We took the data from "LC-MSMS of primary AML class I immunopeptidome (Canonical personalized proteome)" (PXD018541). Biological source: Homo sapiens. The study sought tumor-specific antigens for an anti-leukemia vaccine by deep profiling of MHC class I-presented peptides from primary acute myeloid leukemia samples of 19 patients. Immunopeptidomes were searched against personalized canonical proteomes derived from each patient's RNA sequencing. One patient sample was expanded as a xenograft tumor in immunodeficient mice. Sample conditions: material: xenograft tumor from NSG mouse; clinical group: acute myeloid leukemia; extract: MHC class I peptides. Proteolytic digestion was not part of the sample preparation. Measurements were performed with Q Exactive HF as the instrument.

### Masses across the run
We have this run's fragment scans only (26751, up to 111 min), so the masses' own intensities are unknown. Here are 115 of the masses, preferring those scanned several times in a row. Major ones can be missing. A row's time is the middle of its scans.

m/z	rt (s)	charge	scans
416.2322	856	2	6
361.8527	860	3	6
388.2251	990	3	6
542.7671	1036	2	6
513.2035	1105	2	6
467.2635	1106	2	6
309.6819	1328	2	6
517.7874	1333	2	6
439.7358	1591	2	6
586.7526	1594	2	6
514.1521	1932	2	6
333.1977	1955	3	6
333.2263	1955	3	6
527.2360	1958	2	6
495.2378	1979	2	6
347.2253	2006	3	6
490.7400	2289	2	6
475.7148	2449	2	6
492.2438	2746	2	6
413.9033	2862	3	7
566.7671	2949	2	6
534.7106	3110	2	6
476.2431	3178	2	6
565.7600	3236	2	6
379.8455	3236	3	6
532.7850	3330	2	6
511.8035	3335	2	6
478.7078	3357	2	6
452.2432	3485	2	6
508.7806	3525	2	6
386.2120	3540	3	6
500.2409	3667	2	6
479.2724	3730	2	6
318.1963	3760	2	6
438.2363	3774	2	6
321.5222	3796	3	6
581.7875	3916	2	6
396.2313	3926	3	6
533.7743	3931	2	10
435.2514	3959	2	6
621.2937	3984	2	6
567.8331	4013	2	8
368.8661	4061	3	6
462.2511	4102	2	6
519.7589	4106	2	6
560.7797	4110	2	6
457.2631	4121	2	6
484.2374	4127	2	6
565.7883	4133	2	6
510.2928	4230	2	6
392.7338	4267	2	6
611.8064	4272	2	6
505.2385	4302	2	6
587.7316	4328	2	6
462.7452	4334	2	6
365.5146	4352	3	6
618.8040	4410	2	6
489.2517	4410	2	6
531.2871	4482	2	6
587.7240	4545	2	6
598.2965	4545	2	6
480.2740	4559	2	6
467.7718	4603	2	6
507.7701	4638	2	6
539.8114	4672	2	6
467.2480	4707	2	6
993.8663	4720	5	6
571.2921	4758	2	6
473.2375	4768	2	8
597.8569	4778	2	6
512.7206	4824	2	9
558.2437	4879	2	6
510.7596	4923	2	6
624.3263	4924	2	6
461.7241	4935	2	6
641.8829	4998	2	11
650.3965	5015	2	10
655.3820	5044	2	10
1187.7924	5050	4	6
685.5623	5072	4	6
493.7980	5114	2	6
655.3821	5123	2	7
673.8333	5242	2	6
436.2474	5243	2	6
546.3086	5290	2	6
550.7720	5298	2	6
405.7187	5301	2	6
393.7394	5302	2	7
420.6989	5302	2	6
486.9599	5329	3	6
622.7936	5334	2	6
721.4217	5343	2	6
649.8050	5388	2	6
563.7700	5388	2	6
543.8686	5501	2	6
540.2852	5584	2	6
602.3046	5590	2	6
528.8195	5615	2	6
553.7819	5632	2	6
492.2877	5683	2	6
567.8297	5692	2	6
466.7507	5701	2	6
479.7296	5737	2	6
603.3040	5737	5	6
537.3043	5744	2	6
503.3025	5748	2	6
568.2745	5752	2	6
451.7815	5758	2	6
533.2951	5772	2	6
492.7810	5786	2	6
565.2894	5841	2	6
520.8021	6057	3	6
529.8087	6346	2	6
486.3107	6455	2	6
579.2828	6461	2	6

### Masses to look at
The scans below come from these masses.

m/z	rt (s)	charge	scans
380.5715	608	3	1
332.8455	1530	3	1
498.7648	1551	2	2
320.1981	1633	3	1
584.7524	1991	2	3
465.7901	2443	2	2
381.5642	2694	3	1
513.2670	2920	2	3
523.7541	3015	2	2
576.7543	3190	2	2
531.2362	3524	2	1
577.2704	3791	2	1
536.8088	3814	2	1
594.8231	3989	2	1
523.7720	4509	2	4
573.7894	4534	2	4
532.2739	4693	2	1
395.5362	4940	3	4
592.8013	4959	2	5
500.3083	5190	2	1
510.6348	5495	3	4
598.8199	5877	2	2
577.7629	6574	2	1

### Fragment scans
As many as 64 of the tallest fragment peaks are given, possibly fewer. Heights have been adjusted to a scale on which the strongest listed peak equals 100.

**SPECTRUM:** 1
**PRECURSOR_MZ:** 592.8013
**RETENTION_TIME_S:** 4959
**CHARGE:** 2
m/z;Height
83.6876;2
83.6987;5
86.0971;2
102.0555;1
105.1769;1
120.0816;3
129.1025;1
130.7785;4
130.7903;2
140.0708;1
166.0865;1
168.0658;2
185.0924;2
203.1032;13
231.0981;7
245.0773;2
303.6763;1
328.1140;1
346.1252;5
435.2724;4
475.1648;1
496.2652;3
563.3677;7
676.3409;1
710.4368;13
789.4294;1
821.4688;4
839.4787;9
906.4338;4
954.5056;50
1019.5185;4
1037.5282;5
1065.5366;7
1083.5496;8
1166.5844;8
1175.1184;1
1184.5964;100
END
Possible sequences:
* TEDEFKRLF [0.99]
Fragment ions: imm L/I (86.0971) | imm E (102.0555) | imm F (120.0816) | y1 (166.0865) | a2 (203.1032) | b2 (231.0981) | internal ED (245.0773) | b3-H2O (328.1140) | b3 (346.1252) | y3 (435.2724) | b4 (475.1648) | y4 (563.3677) | y5 (710.4368) | y6-H2O (821.4688) | y6 (839.4787) | b7 (906.4338) | y7 (954.5056) | b8 (1019.5185) | y8-H2O (1065.5366) | y8 (1083.5496) | p (1184.5964)

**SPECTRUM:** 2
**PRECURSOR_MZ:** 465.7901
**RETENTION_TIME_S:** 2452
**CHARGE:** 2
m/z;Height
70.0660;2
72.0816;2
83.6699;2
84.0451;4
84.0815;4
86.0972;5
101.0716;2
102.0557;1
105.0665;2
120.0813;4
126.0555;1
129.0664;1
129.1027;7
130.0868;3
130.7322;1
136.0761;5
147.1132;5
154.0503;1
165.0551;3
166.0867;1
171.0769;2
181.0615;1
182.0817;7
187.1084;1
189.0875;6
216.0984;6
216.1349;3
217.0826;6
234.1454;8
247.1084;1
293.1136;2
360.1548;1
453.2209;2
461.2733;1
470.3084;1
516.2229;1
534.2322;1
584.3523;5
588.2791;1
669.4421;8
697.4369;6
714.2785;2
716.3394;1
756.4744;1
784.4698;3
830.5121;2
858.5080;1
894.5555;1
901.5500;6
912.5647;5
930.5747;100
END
Possible sequences:
* SRLIGGISK [0.95]
Fragment ions: imm K-NH3 (84.0815) | imm L/I (86.0972) | y1-H2O (129.1027) | y1-NH3 (130.0868) | y1 (147.1132) | y2-H2O (216.1349) | y2 (234.1454) | y5 (461.2733) | b4 (470.3084) | b6 (584.3523) | a7 (669.4421) | b7 (697.4369) | a8 (756.4744) | b8 (784.4698) | p (930.5747)

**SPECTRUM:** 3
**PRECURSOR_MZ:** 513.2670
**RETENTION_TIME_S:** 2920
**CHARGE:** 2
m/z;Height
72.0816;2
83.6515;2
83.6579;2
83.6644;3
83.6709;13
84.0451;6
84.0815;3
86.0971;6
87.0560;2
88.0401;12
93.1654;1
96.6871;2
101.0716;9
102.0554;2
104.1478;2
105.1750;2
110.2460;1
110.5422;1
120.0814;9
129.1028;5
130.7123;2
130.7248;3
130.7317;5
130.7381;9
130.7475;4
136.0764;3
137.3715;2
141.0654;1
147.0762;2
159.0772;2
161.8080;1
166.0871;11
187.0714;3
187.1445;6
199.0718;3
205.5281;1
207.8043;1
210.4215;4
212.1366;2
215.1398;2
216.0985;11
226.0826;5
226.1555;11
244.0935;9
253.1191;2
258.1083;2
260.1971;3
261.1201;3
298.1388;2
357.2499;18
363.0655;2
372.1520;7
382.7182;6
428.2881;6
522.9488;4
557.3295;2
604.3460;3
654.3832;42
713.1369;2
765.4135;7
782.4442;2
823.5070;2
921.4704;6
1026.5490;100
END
Possible sequences:
* NEQPEAPKL [0.99]
Fragment ions: imm E-H2O (84.0451) | imm K-NH3 (84.0815) | imm L/I (86.0971) | a1 (87.0560) | imm Q (101.0716) | imm E (102.0554) | a2 (216.0985) | b2-H2O (226.0826) | b2 (244.0935) | y2 (260.1971) | internal PEA (298.1388) | y3 (357.2499) | b3 (372.1520) | y7-H2O(2+) (382.7182) | y4 (428.2881) | y5 (557.3295) | y6 (654.3832) | y7-NH3 (765.4135) | y7 (782.4442)

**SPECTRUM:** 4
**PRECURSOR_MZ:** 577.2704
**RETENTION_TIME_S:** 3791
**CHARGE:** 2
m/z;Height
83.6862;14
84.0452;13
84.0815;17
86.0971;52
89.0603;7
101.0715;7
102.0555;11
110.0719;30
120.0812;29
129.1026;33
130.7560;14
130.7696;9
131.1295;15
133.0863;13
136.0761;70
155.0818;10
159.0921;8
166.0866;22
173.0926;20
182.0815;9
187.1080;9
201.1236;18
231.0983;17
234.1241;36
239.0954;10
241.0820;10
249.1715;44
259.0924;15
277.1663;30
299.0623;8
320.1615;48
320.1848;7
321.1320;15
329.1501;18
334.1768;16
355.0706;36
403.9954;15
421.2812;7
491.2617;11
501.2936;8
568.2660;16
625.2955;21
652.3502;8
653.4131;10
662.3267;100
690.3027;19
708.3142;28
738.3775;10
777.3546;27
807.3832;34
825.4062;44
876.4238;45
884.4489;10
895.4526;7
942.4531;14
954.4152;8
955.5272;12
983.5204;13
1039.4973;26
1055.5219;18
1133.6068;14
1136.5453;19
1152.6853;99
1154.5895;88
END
Possible sequences:
* EEAMKHVYF [0.90]
Fragment ions: imm E-H2O (84.0452) | imm K-NH3 (84.0815) | a1 (102.0555) | imm H (110.0719) | imm F (120.0812) | imm Y (136.0761) | y1 (166.0866) | a2 (231.0983) | b2-H2O (241.0820) | b2 (259.0924) | y2 (329.1501) | p-H2O(2+) (568.2660) | b6-H2O (708.3142) | b7-H2O (807.3832) | y7 (895.4526)

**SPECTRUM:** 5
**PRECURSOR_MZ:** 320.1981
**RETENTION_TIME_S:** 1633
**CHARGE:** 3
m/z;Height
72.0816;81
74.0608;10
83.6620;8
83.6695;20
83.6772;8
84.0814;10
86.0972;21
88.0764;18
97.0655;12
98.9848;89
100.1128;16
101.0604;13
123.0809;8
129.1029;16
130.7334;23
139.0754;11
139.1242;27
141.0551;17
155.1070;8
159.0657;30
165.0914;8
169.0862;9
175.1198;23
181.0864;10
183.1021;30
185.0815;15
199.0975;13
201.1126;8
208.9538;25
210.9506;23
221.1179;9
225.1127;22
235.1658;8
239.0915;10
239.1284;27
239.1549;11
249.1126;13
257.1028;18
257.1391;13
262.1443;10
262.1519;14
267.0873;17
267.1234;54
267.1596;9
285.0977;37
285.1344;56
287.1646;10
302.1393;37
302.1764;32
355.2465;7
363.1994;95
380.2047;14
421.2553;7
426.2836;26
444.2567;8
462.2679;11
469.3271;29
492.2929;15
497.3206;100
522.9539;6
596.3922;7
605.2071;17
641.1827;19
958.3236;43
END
Possible sequences:
* VRVAAVTSR [0.99]
Fragment ions: imm V (72.0816) | imm T (74.0608) | y1 (175.1198) | y2 (262.1519) | y5(2+) (267.1596) | b3 (355.2465) | y3 (363.1994) | y8-H2O(2+) (421.2553) | b4 (426.2836) | y4-H2O (444.2567) | y4 (462.2679) | a5 (469.3271) | b5 (497.3206) | b6 (596.3922)

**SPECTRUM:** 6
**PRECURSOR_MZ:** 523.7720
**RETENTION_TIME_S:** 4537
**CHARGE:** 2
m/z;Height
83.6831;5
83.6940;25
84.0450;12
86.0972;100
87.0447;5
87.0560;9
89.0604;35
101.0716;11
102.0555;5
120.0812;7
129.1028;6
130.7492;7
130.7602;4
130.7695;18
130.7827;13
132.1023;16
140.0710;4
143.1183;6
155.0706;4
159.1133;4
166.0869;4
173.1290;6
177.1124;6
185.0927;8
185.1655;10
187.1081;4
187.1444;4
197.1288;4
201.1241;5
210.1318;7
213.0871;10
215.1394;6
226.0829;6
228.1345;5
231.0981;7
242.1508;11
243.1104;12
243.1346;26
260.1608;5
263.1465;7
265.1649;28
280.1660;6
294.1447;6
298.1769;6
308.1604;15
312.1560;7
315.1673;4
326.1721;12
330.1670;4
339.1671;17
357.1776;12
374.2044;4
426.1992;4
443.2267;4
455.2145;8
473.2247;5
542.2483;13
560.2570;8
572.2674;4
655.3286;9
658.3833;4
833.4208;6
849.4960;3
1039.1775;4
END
Possible sequences:
* ETIESINQL [0.98]
Fragment ions: imm E-H2O (84.0450) | imm L/I (86.0972) | imm N (87.0560) | imm Q (101.0716) | a1 (102.0555) | y1 (132.1023) | b2-H2O (213.0871) | b2 (231.0981) | y2-H2O (242.1508) | y2-NH3 (243.1346) | y2 (260.1608) | internal IES-H2O (312.1560) | internal SIN (315.1673) | b3-H2O (326.1721) | internal IES (330.1670) | y3-NH3 (357.1776) | y3 (374.2044) | internal SINQ (443.2267) | b4-H2O (455.2145) | b4 (473.2247) | b5-H2O (542.2483) | b5 (560.2570) | b6-H2O (655.3286)

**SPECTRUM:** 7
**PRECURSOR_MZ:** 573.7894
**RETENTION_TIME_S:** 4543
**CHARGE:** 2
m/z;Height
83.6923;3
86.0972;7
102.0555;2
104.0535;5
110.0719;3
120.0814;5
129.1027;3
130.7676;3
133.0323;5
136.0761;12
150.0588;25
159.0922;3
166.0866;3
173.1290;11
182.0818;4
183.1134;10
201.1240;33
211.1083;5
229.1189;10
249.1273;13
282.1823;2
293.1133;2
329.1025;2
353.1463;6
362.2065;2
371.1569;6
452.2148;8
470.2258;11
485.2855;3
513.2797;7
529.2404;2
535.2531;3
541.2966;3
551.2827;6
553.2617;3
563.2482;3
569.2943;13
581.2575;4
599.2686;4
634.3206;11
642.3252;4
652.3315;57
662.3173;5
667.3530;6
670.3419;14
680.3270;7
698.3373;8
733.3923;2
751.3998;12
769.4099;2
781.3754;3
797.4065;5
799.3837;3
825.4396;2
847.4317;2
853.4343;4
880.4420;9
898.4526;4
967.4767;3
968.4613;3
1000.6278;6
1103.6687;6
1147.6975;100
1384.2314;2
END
Possible sequences:
* EVPDGTVVTVM [0.99]
Fragment ions: a1 (102.0555) | imm M (104.0535) | y1 (150.0588) | a2 (201.1240) | b2-H2O (211.1083) | b2 (229.1189) | y2 (249.1273) | internal PDGT (371.1569) | internal PDGTV (470.2258) | internal PDGTVV (569.2943) | b6-H2O (581.2575) | b6 (599.2686) | a7 (670.3419) | b7-H2O (680.3270) | b7 (698.3373) | a8 (769.4099) | b8 (797.4065) | b9-H2O (880.4420) | b9 (898.4526)

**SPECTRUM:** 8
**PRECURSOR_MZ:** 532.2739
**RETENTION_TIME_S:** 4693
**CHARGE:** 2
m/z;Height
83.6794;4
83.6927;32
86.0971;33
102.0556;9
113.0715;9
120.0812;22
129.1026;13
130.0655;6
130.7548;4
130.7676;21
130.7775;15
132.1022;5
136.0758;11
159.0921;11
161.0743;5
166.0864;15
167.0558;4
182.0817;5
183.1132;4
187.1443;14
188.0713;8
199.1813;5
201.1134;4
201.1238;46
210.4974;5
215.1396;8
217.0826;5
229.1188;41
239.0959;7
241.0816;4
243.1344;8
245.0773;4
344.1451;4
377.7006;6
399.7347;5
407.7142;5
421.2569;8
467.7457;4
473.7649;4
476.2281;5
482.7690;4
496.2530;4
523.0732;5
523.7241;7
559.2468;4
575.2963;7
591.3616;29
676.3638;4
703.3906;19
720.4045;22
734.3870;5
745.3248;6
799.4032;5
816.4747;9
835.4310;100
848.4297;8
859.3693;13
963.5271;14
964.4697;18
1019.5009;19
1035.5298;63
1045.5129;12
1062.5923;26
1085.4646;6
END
Possible sequences:
* VEDEGLRVF [0.99]
Fragment ions: imm L/I (86.0971) | imm E (102.0556) | imm F (120.0812) | y1 (166.0864) | a2 (201.1238) | internal ED-CO (217.0826) | b2 (229.1188) | internal ED (245.0773) | b3 (344.1451) | y3 (421.2569) | y5 (591.3616) | y6 (720.4045) | y7 (835.4310) | y8 (964.4697)

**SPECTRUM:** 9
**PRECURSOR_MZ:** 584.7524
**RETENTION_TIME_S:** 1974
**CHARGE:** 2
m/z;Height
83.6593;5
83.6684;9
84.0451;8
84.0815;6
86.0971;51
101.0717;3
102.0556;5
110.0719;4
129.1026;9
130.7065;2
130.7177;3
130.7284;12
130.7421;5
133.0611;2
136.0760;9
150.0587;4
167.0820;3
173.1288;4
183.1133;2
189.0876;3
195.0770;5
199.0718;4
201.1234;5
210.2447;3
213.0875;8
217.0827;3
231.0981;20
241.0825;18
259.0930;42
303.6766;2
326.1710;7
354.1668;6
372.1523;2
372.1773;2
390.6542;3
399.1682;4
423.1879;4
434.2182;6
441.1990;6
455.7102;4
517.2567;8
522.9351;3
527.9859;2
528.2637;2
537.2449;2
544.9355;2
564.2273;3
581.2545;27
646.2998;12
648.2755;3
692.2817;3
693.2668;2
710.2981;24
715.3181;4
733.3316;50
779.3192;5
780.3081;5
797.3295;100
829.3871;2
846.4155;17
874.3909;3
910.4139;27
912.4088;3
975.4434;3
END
Possible sequences:
* EEISEM[+15.9949]RQM [0.99]
Fragment ions: imm E-H2O (84.0451) | imm L/I (86.0971) | imm Q (101.0717) | a1 (102.0556) | y1 (150.0587) | internal IS-CO (173.1288) | internal IS-H2O (183.1133) | internal SE-CO (189.0876) | internal SE-H2O (199.0718) | internal IS (201.1234) | internal SE (217.0827) | a2 (231.0981) | b2-H2O (241.0825) | b2 (259.0930) | b3-H2O (354.1668) | b3 (372.1773) | y6-NH3(2+) (390.6542) | y6(2+) (399.1682) | y3 (434.2182) | b4-H2O (441.1990) | y7(2+) (455.7102) | y4-CH4SO (517.2567) | y4-NH3 (564.2273) | y4 (581.2545) | y5-CH4SO (646.2998) | y5-H2O (692.2817) | y5-NH3 (693.2668) | y5 (710.2981) | y6-CH4SO (733.3316) | y6-H2O (779.3192) | y6-NH3 (780.3081) | y6 (797.3295) | y7-CH4SO (846.4155) | y7 (910.4139)

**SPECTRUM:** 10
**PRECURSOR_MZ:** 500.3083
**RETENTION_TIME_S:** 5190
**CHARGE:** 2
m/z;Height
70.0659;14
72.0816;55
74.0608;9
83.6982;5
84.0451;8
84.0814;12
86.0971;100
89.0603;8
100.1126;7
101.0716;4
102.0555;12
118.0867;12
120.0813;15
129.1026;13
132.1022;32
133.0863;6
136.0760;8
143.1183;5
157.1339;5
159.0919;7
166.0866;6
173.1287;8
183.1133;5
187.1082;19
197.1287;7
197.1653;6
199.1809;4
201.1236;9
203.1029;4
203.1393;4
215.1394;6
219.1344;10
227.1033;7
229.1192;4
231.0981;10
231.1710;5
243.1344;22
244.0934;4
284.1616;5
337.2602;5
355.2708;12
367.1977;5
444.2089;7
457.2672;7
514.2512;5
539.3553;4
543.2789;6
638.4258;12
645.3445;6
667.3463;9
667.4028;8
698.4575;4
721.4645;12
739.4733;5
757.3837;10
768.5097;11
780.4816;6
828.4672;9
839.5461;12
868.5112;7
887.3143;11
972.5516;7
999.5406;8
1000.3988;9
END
Possible sequences:
* KLLPSVTEL [0.99]
Fragment ions: imm P (70.0659) | imm V (72.0816) | imm T (74.0608) | imm E-H2O (84.0451) | imm K-NH3 (84.0814) | imm L/I (86.0971) | imm E (102.0555) | y1 (132.1022) | internal VT-CO (173.1287) | internal VT-H2O (183.1133) | internal SV (187.1082) | internal VT (201.1236) | internal TE-CO (203.1029) | internal TE (231.0981) | y2-H2O (243.1344) | internal PSV (284.1616) | b3-H2O (337.2602) | b3 (355.2708) | internal PSVTE (514.2512) | b5 (539.3553) | b6 (638.4258) | y6 (645.3445) | b7-H2O (721.4645) | b7 (739.4733) | b8 (868.5112)

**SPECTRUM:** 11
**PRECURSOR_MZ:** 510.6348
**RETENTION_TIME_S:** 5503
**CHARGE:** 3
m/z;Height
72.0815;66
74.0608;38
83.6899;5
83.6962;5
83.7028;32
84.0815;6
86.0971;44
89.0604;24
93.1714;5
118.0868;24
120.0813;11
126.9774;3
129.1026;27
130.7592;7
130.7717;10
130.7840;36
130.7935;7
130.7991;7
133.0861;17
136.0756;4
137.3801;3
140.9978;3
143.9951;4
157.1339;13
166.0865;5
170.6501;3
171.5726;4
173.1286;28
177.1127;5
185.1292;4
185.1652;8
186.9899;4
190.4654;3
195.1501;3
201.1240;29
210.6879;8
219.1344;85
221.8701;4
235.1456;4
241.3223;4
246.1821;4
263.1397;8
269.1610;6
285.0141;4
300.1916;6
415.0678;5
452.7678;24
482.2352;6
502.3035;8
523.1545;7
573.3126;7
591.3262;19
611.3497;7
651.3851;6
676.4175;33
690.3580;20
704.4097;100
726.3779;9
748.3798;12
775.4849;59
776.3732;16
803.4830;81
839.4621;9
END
Possible sequences: no peptide assigned

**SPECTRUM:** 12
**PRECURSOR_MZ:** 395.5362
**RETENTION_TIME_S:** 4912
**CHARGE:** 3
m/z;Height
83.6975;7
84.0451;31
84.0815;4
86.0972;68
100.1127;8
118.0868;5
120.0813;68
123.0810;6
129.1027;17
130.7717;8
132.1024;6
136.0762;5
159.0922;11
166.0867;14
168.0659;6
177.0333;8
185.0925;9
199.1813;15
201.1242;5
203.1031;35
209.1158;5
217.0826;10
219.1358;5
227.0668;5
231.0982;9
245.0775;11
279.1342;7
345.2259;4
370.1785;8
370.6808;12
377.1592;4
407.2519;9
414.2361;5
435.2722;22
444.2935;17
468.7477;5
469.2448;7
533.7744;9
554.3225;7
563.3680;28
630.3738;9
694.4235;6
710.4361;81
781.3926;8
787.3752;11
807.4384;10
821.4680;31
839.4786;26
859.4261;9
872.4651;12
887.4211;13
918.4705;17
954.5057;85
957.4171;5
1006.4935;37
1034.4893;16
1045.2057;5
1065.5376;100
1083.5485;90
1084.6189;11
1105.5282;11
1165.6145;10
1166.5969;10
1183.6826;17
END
Same neutral mass as scan 1, at another charge. Recurring here: scan 1's b2, y1, y3, y4, y5, y6, y7 and y8.
Possible sequences:
* TEDEFKRLF [0.99]
Fragment ions: imm E-H2O (84.0451) | imm K-NH3 (84.0815) | imm L/I (86.0972) | imm F (120.0813) | y1 (166.0867) | a2 (203.1031) | internal ED-CO (217.0826) | internal ED-H2O (227.0668) | b2 (231.0982) | internal ED (245.0775) | y3 (435.2722) | y7-H2O(2+) (468.7477) | y7-NH3(2+) (469.2448) | y4 (563.3680) | y5 (710.4361) | y6-H2O (821.4680) | y6 (839.4786) | y7 (954.5057) | y8-H2O (1065.5376) | y8 (1083.5485)

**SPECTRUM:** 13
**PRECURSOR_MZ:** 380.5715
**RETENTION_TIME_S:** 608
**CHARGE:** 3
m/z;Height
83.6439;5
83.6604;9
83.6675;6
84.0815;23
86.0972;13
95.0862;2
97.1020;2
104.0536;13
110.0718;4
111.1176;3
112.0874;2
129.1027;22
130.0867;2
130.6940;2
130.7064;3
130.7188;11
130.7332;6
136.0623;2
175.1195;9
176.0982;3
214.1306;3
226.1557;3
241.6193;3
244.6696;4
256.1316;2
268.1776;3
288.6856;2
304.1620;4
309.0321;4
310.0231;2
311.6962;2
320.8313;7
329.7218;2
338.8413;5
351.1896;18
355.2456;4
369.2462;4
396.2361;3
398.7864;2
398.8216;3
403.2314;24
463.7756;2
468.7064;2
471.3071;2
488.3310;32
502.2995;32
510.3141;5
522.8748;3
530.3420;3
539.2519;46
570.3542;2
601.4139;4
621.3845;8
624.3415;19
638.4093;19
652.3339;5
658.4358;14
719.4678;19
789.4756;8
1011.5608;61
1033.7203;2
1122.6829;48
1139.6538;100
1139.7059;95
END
Possible sequences:
* KRQPKVVER [0.99]
Fragment ions: imm K-NH3 (84.0815) | imm R-NH3 (112.0874) | y1 (175.1195) | b2-NH3 (268.1776) | y2 (304.1620) | b6(2+) (369.2462) | b3-NH3 (396.2361) | y3 (403.2314) | y4 (502.2995) | b4 (510.3141) | p(2+) (570.3542) | b5-NH3 (621.3845) | b5 (638.4093) | b6-H2O (719.4678) | p (1139.7059)
Probable second peptide in the scan: GRHMGIGKRK (3+, m/z 380.56): b2 (214.1306) | b3 (351.1896) | y4 (488.3310) | b5 (539.2519) | y5 (601.4139) | b6 (652.3339) | y6 (658.4358) | y7 (789.4756)

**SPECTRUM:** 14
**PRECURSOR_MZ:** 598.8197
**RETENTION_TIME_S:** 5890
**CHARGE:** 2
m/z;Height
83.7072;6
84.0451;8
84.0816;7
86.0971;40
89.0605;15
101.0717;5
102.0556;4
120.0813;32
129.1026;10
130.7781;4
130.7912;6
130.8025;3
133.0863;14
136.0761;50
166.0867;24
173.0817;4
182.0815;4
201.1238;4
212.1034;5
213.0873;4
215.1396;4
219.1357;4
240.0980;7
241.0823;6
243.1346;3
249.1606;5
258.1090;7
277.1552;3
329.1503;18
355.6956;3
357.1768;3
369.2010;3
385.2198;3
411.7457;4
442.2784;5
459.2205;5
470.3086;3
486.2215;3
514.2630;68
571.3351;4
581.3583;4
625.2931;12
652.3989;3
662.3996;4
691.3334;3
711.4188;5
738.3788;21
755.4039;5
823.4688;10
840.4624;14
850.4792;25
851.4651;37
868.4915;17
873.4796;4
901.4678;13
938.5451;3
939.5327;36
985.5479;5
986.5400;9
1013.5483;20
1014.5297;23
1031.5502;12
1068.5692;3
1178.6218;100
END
Possible sequences:
* QEVERILYF [0.99]
Fragment ions: imm E-H2O (84.0451) | imm L/I (86.0971) | a1 (101.0717) | imm E (102.0556) | imm F (120.0813) | imm Y (136.0761) | y1 (166.0867) | b2-H2O (240.0980) | b2-NH3 (241.0823) | internal LY-CO (249.1606) | b2 (258.1090) | internal LY (277.1552) | y2 (329.1503) | b3 (357.1768) | b6-H2O(2+) (369.2010) | internal VER (385.2198) | b4 (486.2215) | internal EVER (514.2630) | b5-NH3 (625.2931) | y5 (711.4188) | b6-NH3 (738.3788) | b6 (755.4039) | y6 (840.4624) | b7-H2O (850.4792) | b7-NH3 (851.4651) | b7 (868.4915) | y7 (939.5327) | b8-H2O (1013.5483) | b8-NH3 (1014.5297) | b8 (1031.5502) | y8 (1068.5692)

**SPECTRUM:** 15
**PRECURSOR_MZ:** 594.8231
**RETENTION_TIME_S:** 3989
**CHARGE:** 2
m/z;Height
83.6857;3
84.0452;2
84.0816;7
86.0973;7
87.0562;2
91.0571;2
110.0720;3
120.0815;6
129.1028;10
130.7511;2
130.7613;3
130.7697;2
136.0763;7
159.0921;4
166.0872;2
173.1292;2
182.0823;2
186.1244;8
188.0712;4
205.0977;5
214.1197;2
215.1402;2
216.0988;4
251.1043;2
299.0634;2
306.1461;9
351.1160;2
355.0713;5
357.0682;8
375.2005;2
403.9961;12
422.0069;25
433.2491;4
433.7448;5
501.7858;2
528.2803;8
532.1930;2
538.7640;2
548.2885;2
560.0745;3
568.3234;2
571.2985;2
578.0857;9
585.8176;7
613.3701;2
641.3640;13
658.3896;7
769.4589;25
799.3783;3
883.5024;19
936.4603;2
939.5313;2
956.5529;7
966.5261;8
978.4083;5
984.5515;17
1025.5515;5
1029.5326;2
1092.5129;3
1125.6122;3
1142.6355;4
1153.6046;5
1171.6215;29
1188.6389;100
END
Possible sequences:
* RELELKNTW [0.99]
Fragment ions: imm E-H2O (84.0452) | imm K-NH3 (84.0816) | imm L/I (86.0973) | imm N (87.0562) | imm W (159.0921) | y1 (205.0977) | y2 (306.1461) | b7-H2O(2+) (433.2491) | b7-NH3(2+) (433.7448) | b4 (528.2803) | y4 (548.2885) | p-H2O(2+) (585.8176) | a5 (613.3701) | b5 (641.3640) | b6 (769.4589) | b7 (883.5024) | a8 (956.5529) | b8 (984.5515) | p (1188.6389)

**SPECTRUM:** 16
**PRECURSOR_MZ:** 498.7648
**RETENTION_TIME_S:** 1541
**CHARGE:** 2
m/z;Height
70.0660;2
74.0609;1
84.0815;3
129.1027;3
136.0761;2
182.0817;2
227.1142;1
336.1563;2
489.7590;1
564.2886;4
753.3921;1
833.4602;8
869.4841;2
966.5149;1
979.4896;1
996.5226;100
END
Possible sequences:
* SRSGIRTGY [0.90]
Fragment ions: imm T (74.0609) | imm Y (136.0761) | y1 (182.0817) | b2-NH3 (227.1142) | p-H2O(2+) (489.7590) | y7 (753.3921) | p (996.5226)

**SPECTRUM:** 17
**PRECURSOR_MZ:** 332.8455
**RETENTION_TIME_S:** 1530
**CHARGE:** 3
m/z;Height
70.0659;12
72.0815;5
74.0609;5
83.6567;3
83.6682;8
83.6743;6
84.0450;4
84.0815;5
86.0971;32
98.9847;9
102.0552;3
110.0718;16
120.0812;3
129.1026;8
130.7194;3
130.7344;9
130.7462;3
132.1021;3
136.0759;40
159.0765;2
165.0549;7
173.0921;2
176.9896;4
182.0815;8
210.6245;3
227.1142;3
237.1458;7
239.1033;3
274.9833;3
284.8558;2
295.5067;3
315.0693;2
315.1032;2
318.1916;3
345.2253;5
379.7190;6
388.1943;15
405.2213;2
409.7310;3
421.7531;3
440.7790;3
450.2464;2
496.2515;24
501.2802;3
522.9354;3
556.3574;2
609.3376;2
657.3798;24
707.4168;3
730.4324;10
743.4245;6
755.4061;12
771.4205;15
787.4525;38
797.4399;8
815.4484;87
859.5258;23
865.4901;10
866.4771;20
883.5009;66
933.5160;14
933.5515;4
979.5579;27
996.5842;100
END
Possible sequences:
* SRSGIRTGY [0.99]
Fragment ions: imm T (74.0609) | imm L/I (86.0971) | imm Y (136.0759) | y1 (182.0815) | b2-NH3 (227.1142) | y2 (239.1033) | b7(2+) (379.7190) | b4 (388.1943) | y4 (496.2515) | b5 (501.2802) | y5 (609.3376) | b6 (657.3798) | a8 (787.4525) | b8-H2O (797.4399) | b8 (815.4484)

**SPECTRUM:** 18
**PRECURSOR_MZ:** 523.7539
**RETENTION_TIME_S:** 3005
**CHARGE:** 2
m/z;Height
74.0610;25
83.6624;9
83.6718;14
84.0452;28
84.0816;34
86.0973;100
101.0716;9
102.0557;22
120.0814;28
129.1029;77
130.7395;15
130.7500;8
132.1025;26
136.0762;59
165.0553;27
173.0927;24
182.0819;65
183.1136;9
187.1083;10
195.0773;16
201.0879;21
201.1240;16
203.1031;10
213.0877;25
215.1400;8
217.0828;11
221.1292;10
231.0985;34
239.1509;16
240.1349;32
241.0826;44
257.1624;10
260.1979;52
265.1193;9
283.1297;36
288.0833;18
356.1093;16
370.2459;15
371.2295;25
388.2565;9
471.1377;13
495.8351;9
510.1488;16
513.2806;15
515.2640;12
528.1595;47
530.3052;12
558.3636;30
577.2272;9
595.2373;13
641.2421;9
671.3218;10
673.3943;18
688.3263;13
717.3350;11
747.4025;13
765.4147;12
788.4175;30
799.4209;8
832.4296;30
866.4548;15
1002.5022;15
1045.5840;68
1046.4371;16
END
Possible sequences:
* EEDDGLQKI [0.99]
Fragment ions: imm E-H2O (84.0452) | imm K-NH3 (84.0816) | imm L/I (86.0973) | imm Q (101.0716) | a1 (102.0557) | y1 (132.1025) | a2 (231.0985) | b2-H2O (241.0826) | y2 (260.1979) | internal DDG (288.0833) | b3-H2O (356.1093) | y3-H2O (370.2459) | y3-NH3 (371.2295) | y3 (388.2565) | b4-H2O (471.1377) | b5-H2O (528.1595) | y5 (558.3636) | b6-H2O (641.2421) | y6 (673.3943) | y7 (788.4175)

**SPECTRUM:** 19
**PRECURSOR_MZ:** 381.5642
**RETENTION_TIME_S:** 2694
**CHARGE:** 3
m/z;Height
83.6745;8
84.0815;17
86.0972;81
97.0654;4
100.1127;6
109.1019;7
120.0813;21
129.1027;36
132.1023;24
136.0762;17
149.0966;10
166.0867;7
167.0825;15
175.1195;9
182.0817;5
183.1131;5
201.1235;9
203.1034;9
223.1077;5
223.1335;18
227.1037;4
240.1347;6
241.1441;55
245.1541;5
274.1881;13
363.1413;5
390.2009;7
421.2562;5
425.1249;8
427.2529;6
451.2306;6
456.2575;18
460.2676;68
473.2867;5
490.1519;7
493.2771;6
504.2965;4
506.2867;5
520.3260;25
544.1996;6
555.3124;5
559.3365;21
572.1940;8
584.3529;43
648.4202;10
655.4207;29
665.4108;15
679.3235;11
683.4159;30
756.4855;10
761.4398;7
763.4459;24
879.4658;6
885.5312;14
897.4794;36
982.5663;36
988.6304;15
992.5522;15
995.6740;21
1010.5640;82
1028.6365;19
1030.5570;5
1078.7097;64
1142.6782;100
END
Possible sequences:
* GRIEKVWVR [0.99]
Fragment ions: imm K-NH3 (84.0815) | imm L/I (86.0972) | y1 (175.1195) | y2 (274.1881) | b4 (456.2575) | y3 (460.2676) | y4 (559.3365) | b5 (584.3529) | b6-H2O (665.4108) | b6 (683.4159) | p (1142.6782)

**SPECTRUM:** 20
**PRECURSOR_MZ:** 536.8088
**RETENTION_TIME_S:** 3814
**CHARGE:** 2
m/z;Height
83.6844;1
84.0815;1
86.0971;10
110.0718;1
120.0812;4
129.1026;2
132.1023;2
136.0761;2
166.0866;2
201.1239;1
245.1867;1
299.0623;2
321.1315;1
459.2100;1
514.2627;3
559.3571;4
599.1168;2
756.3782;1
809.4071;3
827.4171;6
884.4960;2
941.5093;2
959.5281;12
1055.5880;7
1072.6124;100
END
Possible sequences:
* RELDTLRGI [0.90]
Fragment ions: imm L/I (86.0971) | y1 (132.1023) | b4 (514.2627) | y5 (559.3571) | b7 (884.4960) | b8 (941.5093) | p (1072.6124)

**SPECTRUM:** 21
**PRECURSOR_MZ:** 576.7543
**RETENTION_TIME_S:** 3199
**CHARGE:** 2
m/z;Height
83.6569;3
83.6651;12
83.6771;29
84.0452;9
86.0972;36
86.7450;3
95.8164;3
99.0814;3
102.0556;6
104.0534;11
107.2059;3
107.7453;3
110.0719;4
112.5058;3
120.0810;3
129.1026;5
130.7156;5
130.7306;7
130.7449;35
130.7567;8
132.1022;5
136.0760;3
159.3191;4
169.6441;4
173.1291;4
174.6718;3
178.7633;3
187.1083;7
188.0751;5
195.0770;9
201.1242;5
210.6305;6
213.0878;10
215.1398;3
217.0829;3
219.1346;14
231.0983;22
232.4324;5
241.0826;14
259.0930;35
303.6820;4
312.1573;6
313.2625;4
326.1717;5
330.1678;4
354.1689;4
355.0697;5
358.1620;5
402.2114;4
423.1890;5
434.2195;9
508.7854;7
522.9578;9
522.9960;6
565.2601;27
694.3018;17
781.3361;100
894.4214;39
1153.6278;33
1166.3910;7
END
Compared with scan 9, the neutral mass is about 16.00 Da lighter. The peaks in common include scan 9's b2 and y3. Shifted by that mass: that scan's y4 to 565.2601, y5 to 694.3018, y6 to 781.3361, y7 to 894.4214.
Possible sequences:
* EEISEMRQM [0.99]
Fragment ions: imm E-H2O (84.0452) | imm L/I (86.0972) | a1 (102.0556) | imm M (104.0534) | internal IS-CO (173.1291) | internal IS (201.1242) | internal SE (217.0829) | a2 (231.0983) | b2-H2O (241.0826) | b2 (259.0930) | internal EIS-H2O (312.1573) | internal EIS (330.1678) | b3-H2O (354.1689) | y3 (434.2195) | y4 (565.2601) | y5 (694.3018) | y6 (781.3361) | y7 (894.4214)

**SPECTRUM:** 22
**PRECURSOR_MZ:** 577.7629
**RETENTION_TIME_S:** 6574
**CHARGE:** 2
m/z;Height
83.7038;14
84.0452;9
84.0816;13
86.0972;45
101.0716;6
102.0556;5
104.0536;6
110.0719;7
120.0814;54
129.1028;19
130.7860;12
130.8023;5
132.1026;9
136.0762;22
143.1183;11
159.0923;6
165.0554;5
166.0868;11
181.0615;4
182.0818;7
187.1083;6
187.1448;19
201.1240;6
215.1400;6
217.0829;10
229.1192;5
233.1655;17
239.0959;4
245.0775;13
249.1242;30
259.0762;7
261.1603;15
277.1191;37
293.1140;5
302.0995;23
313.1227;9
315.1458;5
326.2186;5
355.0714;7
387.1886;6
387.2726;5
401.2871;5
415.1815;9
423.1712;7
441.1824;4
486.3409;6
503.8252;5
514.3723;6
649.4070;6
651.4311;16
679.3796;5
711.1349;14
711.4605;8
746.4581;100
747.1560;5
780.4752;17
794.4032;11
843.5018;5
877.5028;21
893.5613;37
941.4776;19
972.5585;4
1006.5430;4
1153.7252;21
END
Possible sequences:
* DEGILWQM[+15.9949]F [0.99]
Fragment ions: imm E-H2O (84.0452) | imm L/I (86.0972) | imm Q (101.0716) | imm E (102.0556) | imm M (104.0536) | imm F (120.0814) | imm W (159.0923) | y1 (166.0868) | a2 (217.0829) | b2 (245.0775) | y2-CH4SO (249.1242) | b3 (302.0995) | y2 (313.1227) | a4 (387.1886) | b4 (415.1815) | y3-H2O (423.1712) | y3 (441.1824)
Probable second peptide in the scan: FEMPYVVRL (2+, m/z 577.31): y1 (132.1026) | b2 (277.1191) | y3 (387.2726) | y4 (486.3409) | y5 (649.4070) | y6 (746.4581) | y7 (877.5028) | y8 (1006.5430)

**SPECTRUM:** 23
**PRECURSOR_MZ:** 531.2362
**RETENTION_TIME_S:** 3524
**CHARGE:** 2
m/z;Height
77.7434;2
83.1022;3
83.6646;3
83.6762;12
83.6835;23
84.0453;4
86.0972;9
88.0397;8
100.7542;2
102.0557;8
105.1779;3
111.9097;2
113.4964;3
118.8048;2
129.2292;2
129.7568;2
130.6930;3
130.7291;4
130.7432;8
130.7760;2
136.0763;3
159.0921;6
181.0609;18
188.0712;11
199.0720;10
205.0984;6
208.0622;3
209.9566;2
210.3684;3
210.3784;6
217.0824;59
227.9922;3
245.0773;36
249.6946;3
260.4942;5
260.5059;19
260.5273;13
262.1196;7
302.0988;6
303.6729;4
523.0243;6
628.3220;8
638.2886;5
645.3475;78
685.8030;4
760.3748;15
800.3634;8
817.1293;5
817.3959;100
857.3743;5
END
Possible sequences:
* DEGDLRNGW [0.99]
Fragment ions: imm E-H2O (84.0453) | imm L/I (86.0972) | a1 (88.0397) | imm E (102.0557) | imm W (159.0921) | y1 (205.0984) | a2 (217.0824) | b2 (245.0773) | y2 (262.1196) | b3 (302.0988) | y5-NH3 (628.3220) | y5 (645.3475) | y6 (760.3748) | y7 (817.3959) | b8 (857.3743)

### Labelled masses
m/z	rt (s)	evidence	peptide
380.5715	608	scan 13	KRQPKVVER
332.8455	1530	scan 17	SRSGIRTGY
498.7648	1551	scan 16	SRSGIRTGY
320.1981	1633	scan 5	VRVAAVTSR
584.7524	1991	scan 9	EEISEM[+15.9949]RQM
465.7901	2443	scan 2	SRLIGGISK
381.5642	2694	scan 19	GRIEKVWVR
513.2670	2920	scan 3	NEQPEAPKL
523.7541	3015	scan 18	EEDDGLQKI
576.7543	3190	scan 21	EEISEMRQM
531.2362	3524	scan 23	DEGDLRNGW
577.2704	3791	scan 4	EEAMKHVYF
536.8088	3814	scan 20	RELDTLRGI
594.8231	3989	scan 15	RELELKNTW
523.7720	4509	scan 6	ETIESINQL
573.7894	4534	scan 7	EVPDGTVVTVM
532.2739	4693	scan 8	VEDEGLRVF
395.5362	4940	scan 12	TEDEFKRLF
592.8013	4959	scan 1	TEDEFKRLF
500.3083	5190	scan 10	KLLPSVTEL
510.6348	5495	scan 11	unknown
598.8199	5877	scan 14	QEVERILYF
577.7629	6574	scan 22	DEGILWQM[+15.9949]F